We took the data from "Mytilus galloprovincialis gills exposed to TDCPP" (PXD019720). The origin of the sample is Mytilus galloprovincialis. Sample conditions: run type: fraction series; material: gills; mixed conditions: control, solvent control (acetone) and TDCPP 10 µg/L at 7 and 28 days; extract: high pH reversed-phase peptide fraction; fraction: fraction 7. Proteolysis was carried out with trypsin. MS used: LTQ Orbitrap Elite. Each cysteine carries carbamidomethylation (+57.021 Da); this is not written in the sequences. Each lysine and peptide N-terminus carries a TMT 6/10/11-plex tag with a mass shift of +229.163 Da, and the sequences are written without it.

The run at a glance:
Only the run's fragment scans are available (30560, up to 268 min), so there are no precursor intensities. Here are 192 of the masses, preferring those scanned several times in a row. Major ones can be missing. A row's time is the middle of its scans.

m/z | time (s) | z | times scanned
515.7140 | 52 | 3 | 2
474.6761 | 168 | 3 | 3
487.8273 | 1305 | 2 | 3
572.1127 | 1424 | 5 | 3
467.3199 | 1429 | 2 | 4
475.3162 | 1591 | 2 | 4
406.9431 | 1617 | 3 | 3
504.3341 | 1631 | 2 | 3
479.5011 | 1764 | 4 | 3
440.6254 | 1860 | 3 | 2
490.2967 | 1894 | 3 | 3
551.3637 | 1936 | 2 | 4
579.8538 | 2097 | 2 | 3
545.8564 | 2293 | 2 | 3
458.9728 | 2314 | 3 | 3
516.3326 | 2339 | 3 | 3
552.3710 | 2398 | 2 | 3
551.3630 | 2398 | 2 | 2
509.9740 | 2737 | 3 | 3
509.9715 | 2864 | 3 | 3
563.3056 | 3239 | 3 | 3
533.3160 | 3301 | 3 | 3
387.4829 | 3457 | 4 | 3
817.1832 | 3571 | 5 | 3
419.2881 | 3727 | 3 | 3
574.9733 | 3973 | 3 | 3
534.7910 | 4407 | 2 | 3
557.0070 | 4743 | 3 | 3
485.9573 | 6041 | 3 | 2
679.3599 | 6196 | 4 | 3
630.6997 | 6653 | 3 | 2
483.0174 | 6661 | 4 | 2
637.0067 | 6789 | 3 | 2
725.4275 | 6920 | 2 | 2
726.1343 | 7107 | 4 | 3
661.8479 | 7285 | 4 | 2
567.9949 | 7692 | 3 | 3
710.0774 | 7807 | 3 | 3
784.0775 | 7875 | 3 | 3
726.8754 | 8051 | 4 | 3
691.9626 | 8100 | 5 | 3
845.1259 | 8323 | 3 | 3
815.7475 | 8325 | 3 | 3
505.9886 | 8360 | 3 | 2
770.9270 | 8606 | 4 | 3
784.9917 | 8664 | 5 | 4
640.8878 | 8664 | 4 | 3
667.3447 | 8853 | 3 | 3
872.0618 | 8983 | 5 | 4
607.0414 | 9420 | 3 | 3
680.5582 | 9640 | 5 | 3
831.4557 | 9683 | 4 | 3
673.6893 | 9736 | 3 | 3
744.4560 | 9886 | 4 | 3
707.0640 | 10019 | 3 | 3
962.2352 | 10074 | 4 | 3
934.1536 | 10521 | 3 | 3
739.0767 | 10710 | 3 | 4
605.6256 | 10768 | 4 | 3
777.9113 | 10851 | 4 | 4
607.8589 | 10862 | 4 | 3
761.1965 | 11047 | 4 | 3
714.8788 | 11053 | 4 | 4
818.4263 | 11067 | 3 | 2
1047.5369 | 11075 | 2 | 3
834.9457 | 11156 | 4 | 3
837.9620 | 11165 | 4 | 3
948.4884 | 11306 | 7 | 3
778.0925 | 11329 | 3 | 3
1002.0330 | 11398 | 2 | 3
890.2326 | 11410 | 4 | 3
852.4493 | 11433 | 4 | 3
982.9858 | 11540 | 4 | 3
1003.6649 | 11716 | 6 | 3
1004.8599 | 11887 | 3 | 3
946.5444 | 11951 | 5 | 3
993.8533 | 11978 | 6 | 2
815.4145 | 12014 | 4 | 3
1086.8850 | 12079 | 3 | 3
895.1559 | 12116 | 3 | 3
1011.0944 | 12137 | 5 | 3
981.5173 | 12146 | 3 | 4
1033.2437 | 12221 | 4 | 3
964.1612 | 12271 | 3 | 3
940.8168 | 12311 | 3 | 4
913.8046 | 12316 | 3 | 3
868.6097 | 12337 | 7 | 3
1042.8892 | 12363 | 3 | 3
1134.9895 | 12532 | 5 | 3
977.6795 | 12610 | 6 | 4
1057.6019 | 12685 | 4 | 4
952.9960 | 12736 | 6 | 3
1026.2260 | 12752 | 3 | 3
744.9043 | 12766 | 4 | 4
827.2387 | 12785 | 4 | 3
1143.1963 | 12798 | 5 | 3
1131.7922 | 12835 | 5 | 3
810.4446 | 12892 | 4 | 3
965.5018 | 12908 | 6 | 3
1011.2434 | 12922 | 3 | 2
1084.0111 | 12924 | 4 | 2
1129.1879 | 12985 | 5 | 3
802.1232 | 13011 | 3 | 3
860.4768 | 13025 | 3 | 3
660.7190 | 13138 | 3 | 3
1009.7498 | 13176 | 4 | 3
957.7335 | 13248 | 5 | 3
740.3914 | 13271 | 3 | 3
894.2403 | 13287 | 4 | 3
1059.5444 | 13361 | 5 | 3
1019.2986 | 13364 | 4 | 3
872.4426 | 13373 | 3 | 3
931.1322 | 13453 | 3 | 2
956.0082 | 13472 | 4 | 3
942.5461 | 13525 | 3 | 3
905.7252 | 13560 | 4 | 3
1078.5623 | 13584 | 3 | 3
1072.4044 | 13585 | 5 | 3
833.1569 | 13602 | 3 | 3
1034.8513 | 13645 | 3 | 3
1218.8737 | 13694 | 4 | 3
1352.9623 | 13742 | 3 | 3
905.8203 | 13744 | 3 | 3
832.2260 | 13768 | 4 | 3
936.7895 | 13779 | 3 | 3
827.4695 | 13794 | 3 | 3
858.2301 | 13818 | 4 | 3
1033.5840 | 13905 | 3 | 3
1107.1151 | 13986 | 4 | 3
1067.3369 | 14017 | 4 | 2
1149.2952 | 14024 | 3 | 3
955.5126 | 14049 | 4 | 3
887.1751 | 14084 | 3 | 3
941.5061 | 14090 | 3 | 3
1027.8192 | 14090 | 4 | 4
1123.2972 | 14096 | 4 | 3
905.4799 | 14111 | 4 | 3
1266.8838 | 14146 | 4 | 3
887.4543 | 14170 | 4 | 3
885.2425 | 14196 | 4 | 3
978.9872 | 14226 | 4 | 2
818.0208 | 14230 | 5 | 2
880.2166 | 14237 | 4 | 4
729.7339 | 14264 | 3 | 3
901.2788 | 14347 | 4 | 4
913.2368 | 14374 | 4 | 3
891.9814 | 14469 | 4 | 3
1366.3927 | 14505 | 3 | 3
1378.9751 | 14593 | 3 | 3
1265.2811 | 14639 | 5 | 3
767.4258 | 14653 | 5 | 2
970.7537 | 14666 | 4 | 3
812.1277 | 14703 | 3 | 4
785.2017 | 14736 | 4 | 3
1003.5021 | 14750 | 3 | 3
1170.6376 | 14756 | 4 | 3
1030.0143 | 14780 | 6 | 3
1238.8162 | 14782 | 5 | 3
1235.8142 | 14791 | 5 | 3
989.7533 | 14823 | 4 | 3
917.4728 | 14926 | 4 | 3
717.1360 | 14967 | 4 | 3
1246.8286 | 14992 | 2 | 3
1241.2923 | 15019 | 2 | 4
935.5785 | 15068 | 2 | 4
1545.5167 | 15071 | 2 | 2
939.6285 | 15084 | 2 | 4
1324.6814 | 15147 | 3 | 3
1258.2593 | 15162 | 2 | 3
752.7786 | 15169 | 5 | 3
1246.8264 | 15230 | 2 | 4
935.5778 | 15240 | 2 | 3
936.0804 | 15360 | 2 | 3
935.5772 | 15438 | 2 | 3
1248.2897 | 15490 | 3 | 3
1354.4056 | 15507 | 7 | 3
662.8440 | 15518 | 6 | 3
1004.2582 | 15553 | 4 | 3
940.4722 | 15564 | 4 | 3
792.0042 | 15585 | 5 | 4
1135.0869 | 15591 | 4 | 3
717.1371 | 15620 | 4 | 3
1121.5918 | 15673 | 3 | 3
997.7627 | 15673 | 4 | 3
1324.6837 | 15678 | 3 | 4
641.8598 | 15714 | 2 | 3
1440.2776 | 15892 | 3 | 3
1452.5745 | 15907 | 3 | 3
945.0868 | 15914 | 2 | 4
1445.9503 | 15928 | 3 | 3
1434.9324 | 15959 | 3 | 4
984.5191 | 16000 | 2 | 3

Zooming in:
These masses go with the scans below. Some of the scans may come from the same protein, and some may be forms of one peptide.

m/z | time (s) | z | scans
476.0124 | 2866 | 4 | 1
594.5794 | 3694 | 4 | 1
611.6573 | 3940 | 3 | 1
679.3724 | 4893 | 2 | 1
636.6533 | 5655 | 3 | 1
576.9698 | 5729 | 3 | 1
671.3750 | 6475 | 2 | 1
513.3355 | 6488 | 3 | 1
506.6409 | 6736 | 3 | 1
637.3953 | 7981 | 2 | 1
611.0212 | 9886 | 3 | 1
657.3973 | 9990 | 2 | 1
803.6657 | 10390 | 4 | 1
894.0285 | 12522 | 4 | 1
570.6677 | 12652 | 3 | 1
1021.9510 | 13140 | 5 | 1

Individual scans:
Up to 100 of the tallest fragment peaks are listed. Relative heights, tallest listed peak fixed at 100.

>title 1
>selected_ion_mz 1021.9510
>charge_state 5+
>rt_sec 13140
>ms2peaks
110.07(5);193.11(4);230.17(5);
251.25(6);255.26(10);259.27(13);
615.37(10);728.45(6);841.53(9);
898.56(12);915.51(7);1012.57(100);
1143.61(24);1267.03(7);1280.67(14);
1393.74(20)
Best hit: VTANLIGVEDEKEHPDLVFTQTQGSIVSFVIHMPATGFYK (possible)
Explained peaks: y7 1012.57, y8 1143.61, y10 1393.74, y9 1280.67, b7 898.56, b4 615.37, b6 841.53, y6 915.51, b5 728.45, Imm-H 110.07, whole tag 230.17

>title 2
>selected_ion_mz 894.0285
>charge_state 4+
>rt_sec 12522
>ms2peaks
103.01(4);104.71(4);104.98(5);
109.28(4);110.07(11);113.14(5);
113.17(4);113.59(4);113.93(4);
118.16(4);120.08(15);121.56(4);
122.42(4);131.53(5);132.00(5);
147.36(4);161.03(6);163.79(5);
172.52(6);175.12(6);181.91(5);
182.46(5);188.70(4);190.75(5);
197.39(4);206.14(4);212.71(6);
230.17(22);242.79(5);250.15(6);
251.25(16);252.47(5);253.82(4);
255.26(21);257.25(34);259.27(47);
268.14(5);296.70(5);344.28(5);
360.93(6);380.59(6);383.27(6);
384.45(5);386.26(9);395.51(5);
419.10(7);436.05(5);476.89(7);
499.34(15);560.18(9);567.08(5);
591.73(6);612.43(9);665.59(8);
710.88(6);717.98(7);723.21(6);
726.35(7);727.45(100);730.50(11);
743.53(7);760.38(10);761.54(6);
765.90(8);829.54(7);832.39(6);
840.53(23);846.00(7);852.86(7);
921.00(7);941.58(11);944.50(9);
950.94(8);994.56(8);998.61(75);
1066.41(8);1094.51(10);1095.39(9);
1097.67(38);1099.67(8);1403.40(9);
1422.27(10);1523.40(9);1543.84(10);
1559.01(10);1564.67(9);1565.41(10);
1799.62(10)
Best hit: GVLLDITGVLFESGASEPIKGSVEAIKR (probable)
Explained peaks: b5 727.45, b8 998.61, b9 1097.67, b6 840.53, whole tag 230.17, Imm-F 120.08, b3 499.34, b7 941.58, y10 1559.01, b2 386.26, b4 612.43, y1 175.12

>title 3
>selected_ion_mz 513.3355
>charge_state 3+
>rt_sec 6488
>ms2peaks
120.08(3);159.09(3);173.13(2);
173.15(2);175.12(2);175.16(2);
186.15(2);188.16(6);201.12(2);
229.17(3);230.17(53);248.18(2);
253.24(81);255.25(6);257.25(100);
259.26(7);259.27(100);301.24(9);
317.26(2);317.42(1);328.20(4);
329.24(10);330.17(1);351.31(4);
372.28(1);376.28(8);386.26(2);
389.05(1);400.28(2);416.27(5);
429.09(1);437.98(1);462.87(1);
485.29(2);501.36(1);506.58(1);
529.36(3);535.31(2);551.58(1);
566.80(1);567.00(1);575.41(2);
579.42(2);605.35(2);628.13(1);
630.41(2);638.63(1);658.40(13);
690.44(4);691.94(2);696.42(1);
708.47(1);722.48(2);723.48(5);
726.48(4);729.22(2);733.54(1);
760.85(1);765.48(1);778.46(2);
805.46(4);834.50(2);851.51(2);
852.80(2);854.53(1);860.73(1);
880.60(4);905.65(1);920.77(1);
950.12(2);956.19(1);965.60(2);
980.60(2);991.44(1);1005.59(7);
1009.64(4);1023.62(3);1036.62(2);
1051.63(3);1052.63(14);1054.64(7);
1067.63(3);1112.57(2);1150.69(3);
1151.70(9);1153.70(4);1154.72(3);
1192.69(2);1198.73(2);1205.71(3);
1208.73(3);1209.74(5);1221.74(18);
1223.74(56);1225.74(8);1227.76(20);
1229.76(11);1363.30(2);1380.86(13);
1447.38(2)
Best hit: VSLEFKK (probable)
Explained peaks: whole tag 230.17, b4 658.40, b1 329.24, a1 301.24, y1 376.28, y6 1209.74, b2 416.27, b5 805.46, y4 1009.64, y3 880.60, b3 529.36, Imm-F 120.08, a4 630.41, y2 733.54, a3 501.36

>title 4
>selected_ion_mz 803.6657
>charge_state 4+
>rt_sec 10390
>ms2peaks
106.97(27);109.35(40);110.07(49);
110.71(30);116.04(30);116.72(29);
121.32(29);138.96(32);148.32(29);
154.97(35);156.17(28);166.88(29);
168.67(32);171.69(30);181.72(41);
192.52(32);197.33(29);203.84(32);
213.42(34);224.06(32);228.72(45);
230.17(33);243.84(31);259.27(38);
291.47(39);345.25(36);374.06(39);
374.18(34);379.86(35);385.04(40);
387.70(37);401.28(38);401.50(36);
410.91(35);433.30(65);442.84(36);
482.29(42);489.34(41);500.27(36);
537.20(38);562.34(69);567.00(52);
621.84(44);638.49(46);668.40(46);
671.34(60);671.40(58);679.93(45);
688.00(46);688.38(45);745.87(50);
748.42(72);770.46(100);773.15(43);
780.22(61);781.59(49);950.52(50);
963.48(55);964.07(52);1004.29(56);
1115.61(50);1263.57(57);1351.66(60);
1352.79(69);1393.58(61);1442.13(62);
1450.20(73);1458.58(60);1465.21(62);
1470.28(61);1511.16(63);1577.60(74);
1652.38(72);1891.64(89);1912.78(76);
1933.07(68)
Best hit: AEAVAVVADSDWNHLQSSTPGVWEGK (possible)
Explained peaks: b6 770.46, y4 748.42, y3 562.34, y2 433.30, b5 671.40, Imm-H 110.07, whole tag 230.17

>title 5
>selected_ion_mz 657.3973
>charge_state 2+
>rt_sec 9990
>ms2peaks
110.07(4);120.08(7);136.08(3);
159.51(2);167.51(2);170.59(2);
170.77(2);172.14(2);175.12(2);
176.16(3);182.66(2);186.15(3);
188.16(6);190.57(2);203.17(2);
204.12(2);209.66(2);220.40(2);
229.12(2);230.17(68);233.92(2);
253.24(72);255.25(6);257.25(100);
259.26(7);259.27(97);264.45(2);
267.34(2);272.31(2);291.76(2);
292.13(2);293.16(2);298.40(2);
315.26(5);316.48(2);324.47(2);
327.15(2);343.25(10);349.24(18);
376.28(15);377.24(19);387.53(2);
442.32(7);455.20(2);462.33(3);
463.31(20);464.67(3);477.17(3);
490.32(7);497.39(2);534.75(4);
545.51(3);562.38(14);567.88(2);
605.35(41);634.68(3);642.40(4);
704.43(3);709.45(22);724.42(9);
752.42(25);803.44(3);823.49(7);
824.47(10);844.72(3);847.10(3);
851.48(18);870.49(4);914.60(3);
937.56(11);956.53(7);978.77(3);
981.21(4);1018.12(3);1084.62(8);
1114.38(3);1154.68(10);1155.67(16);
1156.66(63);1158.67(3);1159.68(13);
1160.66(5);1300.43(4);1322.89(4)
Best hit: FIDFVSK (probable) or FLDFVSK (unlikely)
Explained peaks for the first candidate: whole tag 230.17, b3 605.35, b4 752.42, y4 709.45, y2 463.31, b1 377.24, b5 851.48, a1 349.24, y1 376.28, y3 562.38, y6 937.56, y5 824.47, a4 724.42, b2 490.32, a5 823.49, Imm-F 120.08, a2 462.33

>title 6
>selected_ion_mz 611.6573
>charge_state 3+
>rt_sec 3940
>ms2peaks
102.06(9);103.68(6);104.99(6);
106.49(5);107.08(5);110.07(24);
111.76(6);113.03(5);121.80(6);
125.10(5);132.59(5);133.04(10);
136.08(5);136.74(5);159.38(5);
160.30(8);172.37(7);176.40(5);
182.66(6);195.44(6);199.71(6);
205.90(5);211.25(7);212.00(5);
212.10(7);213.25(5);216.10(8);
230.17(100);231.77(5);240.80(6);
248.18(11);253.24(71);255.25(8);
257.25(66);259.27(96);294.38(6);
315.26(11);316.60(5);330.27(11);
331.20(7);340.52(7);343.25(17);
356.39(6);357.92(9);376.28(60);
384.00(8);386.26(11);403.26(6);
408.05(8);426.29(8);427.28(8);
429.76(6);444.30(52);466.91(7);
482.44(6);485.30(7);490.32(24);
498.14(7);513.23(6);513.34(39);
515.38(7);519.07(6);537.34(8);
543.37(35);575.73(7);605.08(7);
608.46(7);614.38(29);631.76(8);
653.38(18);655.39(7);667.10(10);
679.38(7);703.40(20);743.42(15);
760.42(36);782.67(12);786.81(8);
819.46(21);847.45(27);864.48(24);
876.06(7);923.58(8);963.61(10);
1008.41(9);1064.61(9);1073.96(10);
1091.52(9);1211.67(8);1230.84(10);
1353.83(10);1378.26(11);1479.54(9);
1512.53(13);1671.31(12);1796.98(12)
Best hit: ITVCGSNEETHK (confident)
Explained peaks: whole tag 230.17, y1 376.28, b2 444.30, y2 513.34, b5 760.42, b3 543.37, y3 614.38, b6 847.45, Imm-H 110.07, a6 819.46, b4 703.40, b1 343.25, y4 743.42, a1 315.26, Imm-C(cam) 133.04, Imm-E 102.06, b2-18 426.29, a3 515.38

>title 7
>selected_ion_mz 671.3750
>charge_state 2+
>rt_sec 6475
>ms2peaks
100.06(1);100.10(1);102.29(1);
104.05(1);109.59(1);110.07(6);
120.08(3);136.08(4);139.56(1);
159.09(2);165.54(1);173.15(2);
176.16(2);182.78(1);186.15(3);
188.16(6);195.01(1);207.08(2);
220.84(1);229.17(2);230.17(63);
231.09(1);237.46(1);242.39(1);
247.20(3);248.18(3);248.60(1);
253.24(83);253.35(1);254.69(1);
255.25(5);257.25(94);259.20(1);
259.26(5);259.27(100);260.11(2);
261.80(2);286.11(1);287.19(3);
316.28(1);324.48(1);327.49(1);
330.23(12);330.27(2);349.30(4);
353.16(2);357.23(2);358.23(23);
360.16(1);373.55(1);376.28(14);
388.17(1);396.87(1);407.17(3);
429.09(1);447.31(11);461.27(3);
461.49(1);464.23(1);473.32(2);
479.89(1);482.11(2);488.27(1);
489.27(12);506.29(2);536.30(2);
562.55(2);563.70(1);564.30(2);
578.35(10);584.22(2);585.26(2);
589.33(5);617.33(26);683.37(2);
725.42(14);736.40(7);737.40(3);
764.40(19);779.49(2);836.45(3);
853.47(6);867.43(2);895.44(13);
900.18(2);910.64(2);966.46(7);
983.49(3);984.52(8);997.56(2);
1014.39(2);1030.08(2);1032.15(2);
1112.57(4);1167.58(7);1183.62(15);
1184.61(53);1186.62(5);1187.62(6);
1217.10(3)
Best hit: QMQFMAK (confident)
Explained peaks: whole tag 230.17, b3 617.33, b1 358.23, b4 764.40, y1 376.28, y4 725.42, b5 895.44, a1 330.23, b2 489.27, y2 447.31, y3 578.35, y6 984.52, a4 736.40, b6 966.46, y5 853.47, a3 589.33, int. MQF 407.17, Imm-F 120.08, a2 461.27, y5-17 836.45, Imm-M 104.05

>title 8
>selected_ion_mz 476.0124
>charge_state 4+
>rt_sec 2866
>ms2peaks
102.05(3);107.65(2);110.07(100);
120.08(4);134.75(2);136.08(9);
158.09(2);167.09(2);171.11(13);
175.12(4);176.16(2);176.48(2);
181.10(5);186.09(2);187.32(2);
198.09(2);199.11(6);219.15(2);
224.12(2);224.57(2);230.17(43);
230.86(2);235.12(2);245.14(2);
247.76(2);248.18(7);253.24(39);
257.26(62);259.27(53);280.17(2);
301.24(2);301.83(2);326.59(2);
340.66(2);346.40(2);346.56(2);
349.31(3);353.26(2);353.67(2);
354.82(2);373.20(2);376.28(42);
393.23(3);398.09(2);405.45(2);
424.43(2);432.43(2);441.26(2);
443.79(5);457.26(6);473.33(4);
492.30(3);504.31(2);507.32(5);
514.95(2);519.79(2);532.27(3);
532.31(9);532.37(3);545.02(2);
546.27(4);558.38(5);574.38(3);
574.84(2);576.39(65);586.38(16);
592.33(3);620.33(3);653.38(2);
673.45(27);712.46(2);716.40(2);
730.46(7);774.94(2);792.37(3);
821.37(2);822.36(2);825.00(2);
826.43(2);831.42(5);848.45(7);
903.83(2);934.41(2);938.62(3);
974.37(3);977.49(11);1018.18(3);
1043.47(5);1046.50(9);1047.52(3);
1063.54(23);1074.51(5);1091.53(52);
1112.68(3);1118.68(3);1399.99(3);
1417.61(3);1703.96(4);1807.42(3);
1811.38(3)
Best hit: YRPSDENHPTVK (confident)
Explained peaks: Imm-H 110.07, y3 576.39, b7 1091.53, whole tag 230.17, y1 376.28, y4 673.45, a7 1063.54, int. PT-28 171.11, b6 977.49, b2-17 532.31, Imm-Y 136.08, b5 848.45, int. PT 199.11, int. PT-18 181.10, b5-17 831.42, y3-18 558.38, b7-17 1074.51, b7^2+ 546.27, b1 393.23, Imm-E 102.05, int. HP 235.12, b4-17 716.40

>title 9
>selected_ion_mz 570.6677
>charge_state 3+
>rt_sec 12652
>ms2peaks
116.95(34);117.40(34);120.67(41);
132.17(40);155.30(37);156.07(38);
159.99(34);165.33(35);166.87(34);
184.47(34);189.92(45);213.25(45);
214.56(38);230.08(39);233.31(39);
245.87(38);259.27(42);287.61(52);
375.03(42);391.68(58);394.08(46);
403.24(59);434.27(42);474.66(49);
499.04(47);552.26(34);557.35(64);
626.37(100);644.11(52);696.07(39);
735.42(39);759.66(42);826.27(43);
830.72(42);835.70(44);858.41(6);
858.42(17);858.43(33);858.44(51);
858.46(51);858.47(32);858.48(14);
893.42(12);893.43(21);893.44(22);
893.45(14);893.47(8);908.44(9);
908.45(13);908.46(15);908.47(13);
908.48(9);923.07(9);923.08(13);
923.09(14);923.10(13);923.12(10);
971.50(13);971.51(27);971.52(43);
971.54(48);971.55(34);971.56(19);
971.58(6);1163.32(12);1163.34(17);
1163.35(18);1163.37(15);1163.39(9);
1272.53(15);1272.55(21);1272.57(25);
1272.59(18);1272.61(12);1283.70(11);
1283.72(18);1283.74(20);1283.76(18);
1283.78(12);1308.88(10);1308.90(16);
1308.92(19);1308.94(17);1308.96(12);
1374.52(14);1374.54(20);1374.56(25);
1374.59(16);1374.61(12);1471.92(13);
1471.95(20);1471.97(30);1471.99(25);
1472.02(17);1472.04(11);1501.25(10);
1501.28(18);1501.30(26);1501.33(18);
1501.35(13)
Best hit: DLVWDLIYSK (probable)
Explained peaks: y3 626.37, b3 557.35, b5 858.46, b6 971.54

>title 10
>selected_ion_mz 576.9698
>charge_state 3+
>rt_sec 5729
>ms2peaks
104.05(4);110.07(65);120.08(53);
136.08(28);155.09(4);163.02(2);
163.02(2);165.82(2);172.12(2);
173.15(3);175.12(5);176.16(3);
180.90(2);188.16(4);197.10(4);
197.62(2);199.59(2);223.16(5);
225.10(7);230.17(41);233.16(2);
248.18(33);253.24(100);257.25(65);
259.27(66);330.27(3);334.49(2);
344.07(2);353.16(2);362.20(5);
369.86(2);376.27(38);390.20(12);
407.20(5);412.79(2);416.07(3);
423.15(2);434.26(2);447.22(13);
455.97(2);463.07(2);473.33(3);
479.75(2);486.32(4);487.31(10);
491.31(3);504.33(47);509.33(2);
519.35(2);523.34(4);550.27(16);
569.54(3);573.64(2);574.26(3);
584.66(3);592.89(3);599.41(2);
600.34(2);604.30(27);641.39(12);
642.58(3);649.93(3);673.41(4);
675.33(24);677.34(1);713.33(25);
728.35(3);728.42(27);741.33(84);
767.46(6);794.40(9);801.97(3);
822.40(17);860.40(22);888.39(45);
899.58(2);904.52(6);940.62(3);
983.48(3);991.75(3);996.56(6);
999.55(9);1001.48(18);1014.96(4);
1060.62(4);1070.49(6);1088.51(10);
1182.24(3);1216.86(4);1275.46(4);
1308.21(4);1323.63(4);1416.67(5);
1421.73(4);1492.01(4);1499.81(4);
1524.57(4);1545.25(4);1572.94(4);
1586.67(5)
Best hit: CGMYFISHQK (confident)
Explained peaks: b4 741.33, Imm-H 110.07, Imm-F 120.08, y2 504.33, b5 888.39, whole tag 230.17, y1 376.27, Imm-Y 136.08, y4 728.42, a4 713.33, a5 860.40, b6 1001.48, a3 550.27, b2 447.22, y3 641.39, b1 390.20, b7 1088.51, y2-17 487.31, int. SH 225.10, b7-18 1070.49, a1 362.20, Imm-M 104.05, int. SH-28 197.10, y2-18 486.32, int. SHQ 353.16

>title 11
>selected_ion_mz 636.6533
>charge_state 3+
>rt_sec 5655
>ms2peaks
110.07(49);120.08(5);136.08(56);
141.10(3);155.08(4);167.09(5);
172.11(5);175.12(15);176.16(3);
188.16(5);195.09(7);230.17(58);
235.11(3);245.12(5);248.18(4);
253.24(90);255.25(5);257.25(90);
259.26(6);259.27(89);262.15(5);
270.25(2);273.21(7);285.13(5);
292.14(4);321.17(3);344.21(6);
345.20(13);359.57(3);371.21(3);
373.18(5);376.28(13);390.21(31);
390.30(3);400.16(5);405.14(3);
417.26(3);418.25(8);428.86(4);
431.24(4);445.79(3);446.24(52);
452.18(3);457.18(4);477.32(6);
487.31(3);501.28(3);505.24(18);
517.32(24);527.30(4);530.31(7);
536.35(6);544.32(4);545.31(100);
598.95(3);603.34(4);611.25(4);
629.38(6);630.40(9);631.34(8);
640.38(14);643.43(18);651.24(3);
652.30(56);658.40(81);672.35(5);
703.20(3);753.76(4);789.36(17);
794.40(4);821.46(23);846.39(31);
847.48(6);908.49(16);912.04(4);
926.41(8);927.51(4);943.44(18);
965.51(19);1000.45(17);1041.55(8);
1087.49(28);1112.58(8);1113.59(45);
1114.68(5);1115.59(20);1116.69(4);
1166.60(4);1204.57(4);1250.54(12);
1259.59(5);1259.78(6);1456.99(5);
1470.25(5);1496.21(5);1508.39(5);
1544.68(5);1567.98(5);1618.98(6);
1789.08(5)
Best hit: DTVLYSGPGHFDQSR (confident)
Explained peaks: b3 545.31, b4 658.40, whole tag 230.17, y5 652.30, Imm-Y 136.08, b2 446.24, Imm-H 110.07, y7 846.39, y3 390.21, y10 1087.49, a3 517.32, b5 821.46, b7 965.51, y8 943.44, y4 505.24, y9 1000.45, y6 789.36, b6 908.49, y1 175.12, b4-18 640.38, b1 345.20, y11 1250.54, a4 630.40, y8-17 926.41, a2 418.25, int. GH 195.09, int. GH-28 167.09, y2 262.15, y2-17 245.12, int. HF 285.13, y3-17 373.18, Imm-F 120.08, int. HFD 400.16, int. PGH 292.14, b3-18 527.30, int. GHFD 457.18, int. GP 155.08

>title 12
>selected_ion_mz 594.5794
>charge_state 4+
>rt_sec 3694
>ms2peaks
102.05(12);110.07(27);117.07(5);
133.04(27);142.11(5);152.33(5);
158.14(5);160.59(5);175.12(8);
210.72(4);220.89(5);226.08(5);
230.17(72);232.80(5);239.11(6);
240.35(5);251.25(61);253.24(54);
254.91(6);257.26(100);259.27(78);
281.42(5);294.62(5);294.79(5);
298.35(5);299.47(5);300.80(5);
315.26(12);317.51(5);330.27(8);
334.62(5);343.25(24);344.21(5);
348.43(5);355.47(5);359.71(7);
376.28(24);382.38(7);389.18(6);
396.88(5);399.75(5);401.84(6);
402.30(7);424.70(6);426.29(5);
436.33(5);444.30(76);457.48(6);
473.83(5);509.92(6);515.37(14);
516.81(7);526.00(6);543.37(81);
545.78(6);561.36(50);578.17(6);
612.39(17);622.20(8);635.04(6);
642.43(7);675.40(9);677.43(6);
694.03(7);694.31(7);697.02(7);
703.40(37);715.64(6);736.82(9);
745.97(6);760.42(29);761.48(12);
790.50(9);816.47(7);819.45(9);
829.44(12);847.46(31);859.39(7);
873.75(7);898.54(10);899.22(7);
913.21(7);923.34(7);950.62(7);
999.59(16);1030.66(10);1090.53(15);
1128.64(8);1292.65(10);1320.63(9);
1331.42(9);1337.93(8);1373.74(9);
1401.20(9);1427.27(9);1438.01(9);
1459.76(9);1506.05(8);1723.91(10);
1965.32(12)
Compared with scan 6, this peptide measures about 542.34 Da heavier. Recurring here: that scan's b1, b2, b3, b4, b5, b6 and y1.
Best hit: ITVCGSNEETHKGQK (confident)
Explained peaks: b3 543.37, b2 444.30, whole tag 230.17, y3 561.36, b4 703.40, b6 847.46, b5 760.42, Imm-C(cam) 133.04, Imm-H 110.07, b1 343.25, y1 376.28, b8 1090.53, a3 515.37, b6-18 829.44, a1 315.26, Imm-E 102.05, b10 1320.63, a4 675.40, b2-18 426.29

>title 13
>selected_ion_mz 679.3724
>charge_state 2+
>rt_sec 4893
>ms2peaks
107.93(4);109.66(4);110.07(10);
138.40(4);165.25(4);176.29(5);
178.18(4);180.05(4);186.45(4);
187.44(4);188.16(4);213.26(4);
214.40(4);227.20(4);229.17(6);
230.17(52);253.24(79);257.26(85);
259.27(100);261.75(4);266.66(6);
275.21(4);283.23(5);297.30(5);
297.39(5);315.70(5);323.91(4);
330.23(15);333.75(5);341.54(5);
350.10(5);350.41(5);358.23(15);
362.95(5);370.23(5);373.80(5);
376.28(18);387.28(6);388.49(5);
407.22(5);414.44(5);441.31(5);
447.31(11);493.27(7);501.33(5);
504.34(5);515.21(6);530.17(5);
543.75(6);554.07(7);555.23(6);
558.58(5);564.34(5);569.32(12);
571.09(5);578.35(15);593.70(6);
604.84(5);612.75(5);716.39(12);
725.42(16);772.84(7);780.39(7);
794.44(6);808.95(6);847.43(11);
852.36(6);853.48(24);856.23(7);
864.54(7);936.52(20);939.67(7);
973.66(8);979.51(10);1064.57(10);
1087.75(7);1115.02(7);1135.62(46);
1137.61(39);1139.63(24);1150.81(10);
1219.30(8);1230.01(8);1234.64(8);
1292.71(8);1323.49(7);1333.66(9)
Against scan 7, the neutral mass is about 15.99 Da heavier. Shared peaks include that scan's b1, y1, y2, y3, y4 and y5. Shifted by that mass: scan 7's b4 to 780.39.
Best hit: QM[Oxidation]QFMAK (probable)
Explained peaks: whole tag 230.17, y5 853.48, y6-64 936.52, y1 376.28, y4 725.42, y3 578.35, b1 358.23, a1 330.23, b3-64 569.32, b4-64 716.39, y2 447.31, b5-64 847.43, b4 780.39

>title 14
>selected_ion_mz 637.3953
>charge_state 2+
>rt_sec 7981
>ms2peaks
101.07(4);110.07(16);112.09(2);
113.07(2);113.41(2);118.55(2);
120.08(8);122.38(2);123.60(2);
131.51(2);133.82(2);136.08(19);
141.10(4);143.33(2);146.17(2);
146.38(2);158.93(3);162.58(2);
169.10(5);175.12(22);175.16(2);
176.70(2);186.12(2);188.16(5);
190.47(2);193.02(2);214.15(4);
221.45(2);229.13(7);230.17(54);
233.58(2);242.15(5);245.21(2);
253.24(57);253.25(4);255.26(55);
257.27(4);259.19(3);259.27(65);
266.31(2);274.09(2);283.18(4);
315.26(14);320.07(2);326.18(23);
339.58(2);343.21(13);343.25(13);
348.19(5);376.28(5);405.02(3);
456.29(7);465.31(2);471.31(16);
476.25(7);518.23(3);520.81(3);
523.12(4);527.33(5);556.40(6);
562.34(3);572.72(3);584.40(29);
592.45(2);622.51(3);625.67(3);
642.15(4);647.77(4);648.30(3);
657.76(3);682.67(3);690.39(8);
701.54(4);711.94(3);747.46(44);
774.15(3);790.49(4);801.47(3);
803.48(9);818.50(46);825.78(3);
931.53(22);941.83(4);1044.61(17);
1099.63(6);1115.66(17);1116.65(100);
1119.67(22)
Best hit: LQLYAIPAR (confident)
Explained peaks: whole tag 230.17, b5 818.50, b4 747.46, b3 584.40, y3-17 326.18, y1 175.12, Imm-Y 136.08, b2 471.31, a1 315.26, y3 343.21, b1 343.25, y7 803.48, y6 690.39, y2-17 229.13, int. QLYA 476.25, y4 456.29, a3 556.40, y5 527.33, int. LYA 348.19, Imm-Q 101.07, b5-17 801.47, Imm-R-17 112.09

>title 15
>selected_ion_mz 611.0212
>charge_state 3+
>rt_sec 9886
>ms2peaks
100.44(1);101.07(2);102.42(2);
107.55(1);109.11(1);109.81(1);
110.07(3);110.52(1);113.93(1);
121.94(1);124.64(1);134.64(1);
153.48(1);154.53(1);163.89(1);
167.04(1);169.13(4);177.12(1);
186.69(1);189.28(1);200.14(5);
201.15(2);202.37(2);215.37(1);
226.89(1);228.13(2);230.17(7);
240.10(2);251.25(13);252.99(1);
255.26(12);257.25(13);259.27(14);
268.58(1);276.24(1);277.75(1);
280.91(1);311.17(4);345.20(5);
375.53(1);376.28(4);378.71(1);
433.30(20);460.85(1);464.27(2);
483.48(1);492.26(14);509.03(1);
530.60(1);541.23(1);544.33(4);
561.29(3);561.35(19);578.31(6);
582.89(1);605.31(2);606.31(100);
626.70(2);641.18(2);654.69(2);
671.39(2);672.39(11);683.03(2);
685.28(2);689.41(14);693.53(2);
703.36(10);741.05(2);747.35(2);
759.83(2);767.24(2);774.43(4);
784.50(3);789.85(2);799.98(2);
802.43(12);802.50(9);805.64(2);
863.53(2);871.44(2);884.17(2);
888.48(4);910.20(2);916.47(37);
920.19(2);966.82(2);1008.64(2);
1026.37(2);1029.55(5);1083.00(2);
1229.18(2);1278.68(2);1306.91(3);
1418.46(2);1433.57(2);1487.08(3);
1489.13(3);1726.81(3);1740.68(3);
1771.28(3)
Best hit: DFNPVNILQQGK (confident)
Explained peaks: b3 606.31, b6 916.47, y2 433.30, y3 561.35, y4 689.41, b2 492.26, b5 802.43, y4-17 672.39, b4 703.36, y5 802.50, whole tag 230.17, a3 578.31, b7 1029.55, int. NI-28 200.14, b1 345.20, y3-17 544.33, a5 774.43, int. NPV 311.17, y1 376.28, a6 888.48, a2 464.27, Imm-Q 101.07, int. NI 228.13

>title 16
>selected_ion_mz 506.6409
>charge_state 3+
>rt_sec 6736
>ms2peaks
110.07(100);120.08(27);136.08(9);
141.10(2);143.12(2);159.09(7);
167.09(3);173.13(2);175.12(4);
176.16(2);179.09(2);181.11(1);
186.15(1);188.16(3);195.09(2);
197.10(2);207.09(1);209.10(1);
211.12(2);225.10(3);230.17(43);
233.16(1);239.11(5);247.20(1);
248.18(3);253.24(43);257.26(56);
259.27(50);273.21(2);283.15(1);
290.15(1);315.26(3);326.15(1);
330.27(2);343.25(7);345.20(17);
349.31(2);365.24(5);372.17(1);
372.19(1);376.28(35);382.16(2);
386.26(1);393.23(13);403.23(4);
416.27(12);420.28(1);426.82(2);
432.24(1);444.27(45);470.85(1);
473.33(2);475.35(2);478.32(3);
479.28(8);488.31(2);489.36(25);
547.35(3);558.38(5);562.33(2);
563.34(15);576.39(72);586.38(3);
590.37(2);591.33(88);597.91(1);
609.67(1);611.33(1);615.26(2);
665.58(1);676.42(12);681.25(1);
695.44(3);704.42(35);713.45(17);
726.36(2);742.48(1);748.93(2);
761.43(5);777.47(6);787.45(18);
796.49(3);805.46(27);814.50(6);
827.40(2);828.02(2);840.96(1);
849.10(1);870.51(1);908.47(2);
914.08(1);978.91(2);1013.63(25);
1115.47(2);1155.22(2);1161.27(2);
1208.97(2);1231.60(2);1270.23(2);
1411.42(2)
Best hit: no reliable match

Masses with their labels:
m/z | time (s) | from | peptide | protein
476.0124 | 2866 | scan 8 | YRPSDENHPTVK | Phospholysine phosphohistidine inorganic pyrophosphate phosphatase (A0A8B6H5G3)
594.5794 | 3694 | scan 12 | ITVCGSNEETHKGQK | Transglutaminase-like domain-containing protein (A0A8B6H439)
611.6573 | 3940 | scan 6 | ITVCGSNEETHK | Transglutaminase-like domain-containing protein (A0A8B6H439)
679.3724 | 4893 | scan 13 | QM[Oxidation]QFMAK | Transglutaminase-like domain-containing protein (A0A8B6H439)
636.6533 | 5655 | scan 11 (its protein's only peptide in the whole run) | DTVLYSGPGHFDQSR | Uncharacterized protein (A0A8B6FNK9) (rests on one peptide)
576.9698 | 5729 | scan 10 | CGMYFISHQK | Transglutaminase-like domain-containing protein (A0A8B6H439)
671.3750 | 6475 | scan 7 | QMQFMAK | Transglutaminase-like domain-containing protein (A0A8B6H439)
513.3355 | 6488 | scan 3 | VSLEFKK | Transglutaminase-like domain-containing protein (A0A8B6H439)
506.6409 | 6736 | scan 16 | unlabelled | -
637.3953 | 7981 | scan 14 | LQLYAIPAR | Transglutaminase-like domain-containing protein (A0A8B6H439)
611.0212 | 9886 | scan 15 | DFNPVNILQQGK | Transglutaminase-like domain-containing protein (A0A8B6H439)
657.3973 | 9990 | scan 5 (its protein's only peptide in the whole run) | FIDFVSK | non-specific serine/threonine protein kinase (A0A8B6EM96) (rests on one peptide)
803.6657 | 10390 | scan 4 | AEAVAVVADSDWNHLQSSTPGVWEGK (uncertain) | Transglutaminase-like domain-containing protein (A0A8B6H439), if the peptide is right
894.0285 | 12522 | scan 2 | GVLLDITGVLFESGASEPIKGSVEAIKR | Phospholysine phosphohistidine inorganic pyrophosphate phosphatase (A0A8B6H5G3)
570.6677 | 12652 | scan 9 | DLVWDLIYSK | Transglutaminase-like domain-containing protein (A0A8B6H439)
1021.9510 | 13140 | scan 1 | VTANLIGVEDEKEHPDLVFTQTQGSIVSFVIHMPATGFYK (uncertain) | Transglutaminase-like domain-containing protein (A0A8B6H439), if the peptide is right

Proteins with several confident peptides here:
- Scans 2 and 8: 2 peptides of Phospholysine phosphohistidine inorganic pyrophosphate phosphatase (MGAL_10B037942, A0A8B6H5G3). These scans cover residues 9-36 and 232-243 of its 261 residues.
- Scans 3, 6, 7, 9, 10, 12, 13, 14 and 15: 8 peptides of Transglutaminase-like domain-containing protein (MGAL_10B086807, A0A8B6H439). These scans cover residues 6-17, 246-255, 281-295, 395-401, 670-679, 1011-1017 and 1176-1184 of its 1306 residues. Scans 1 and 4 may belong here too.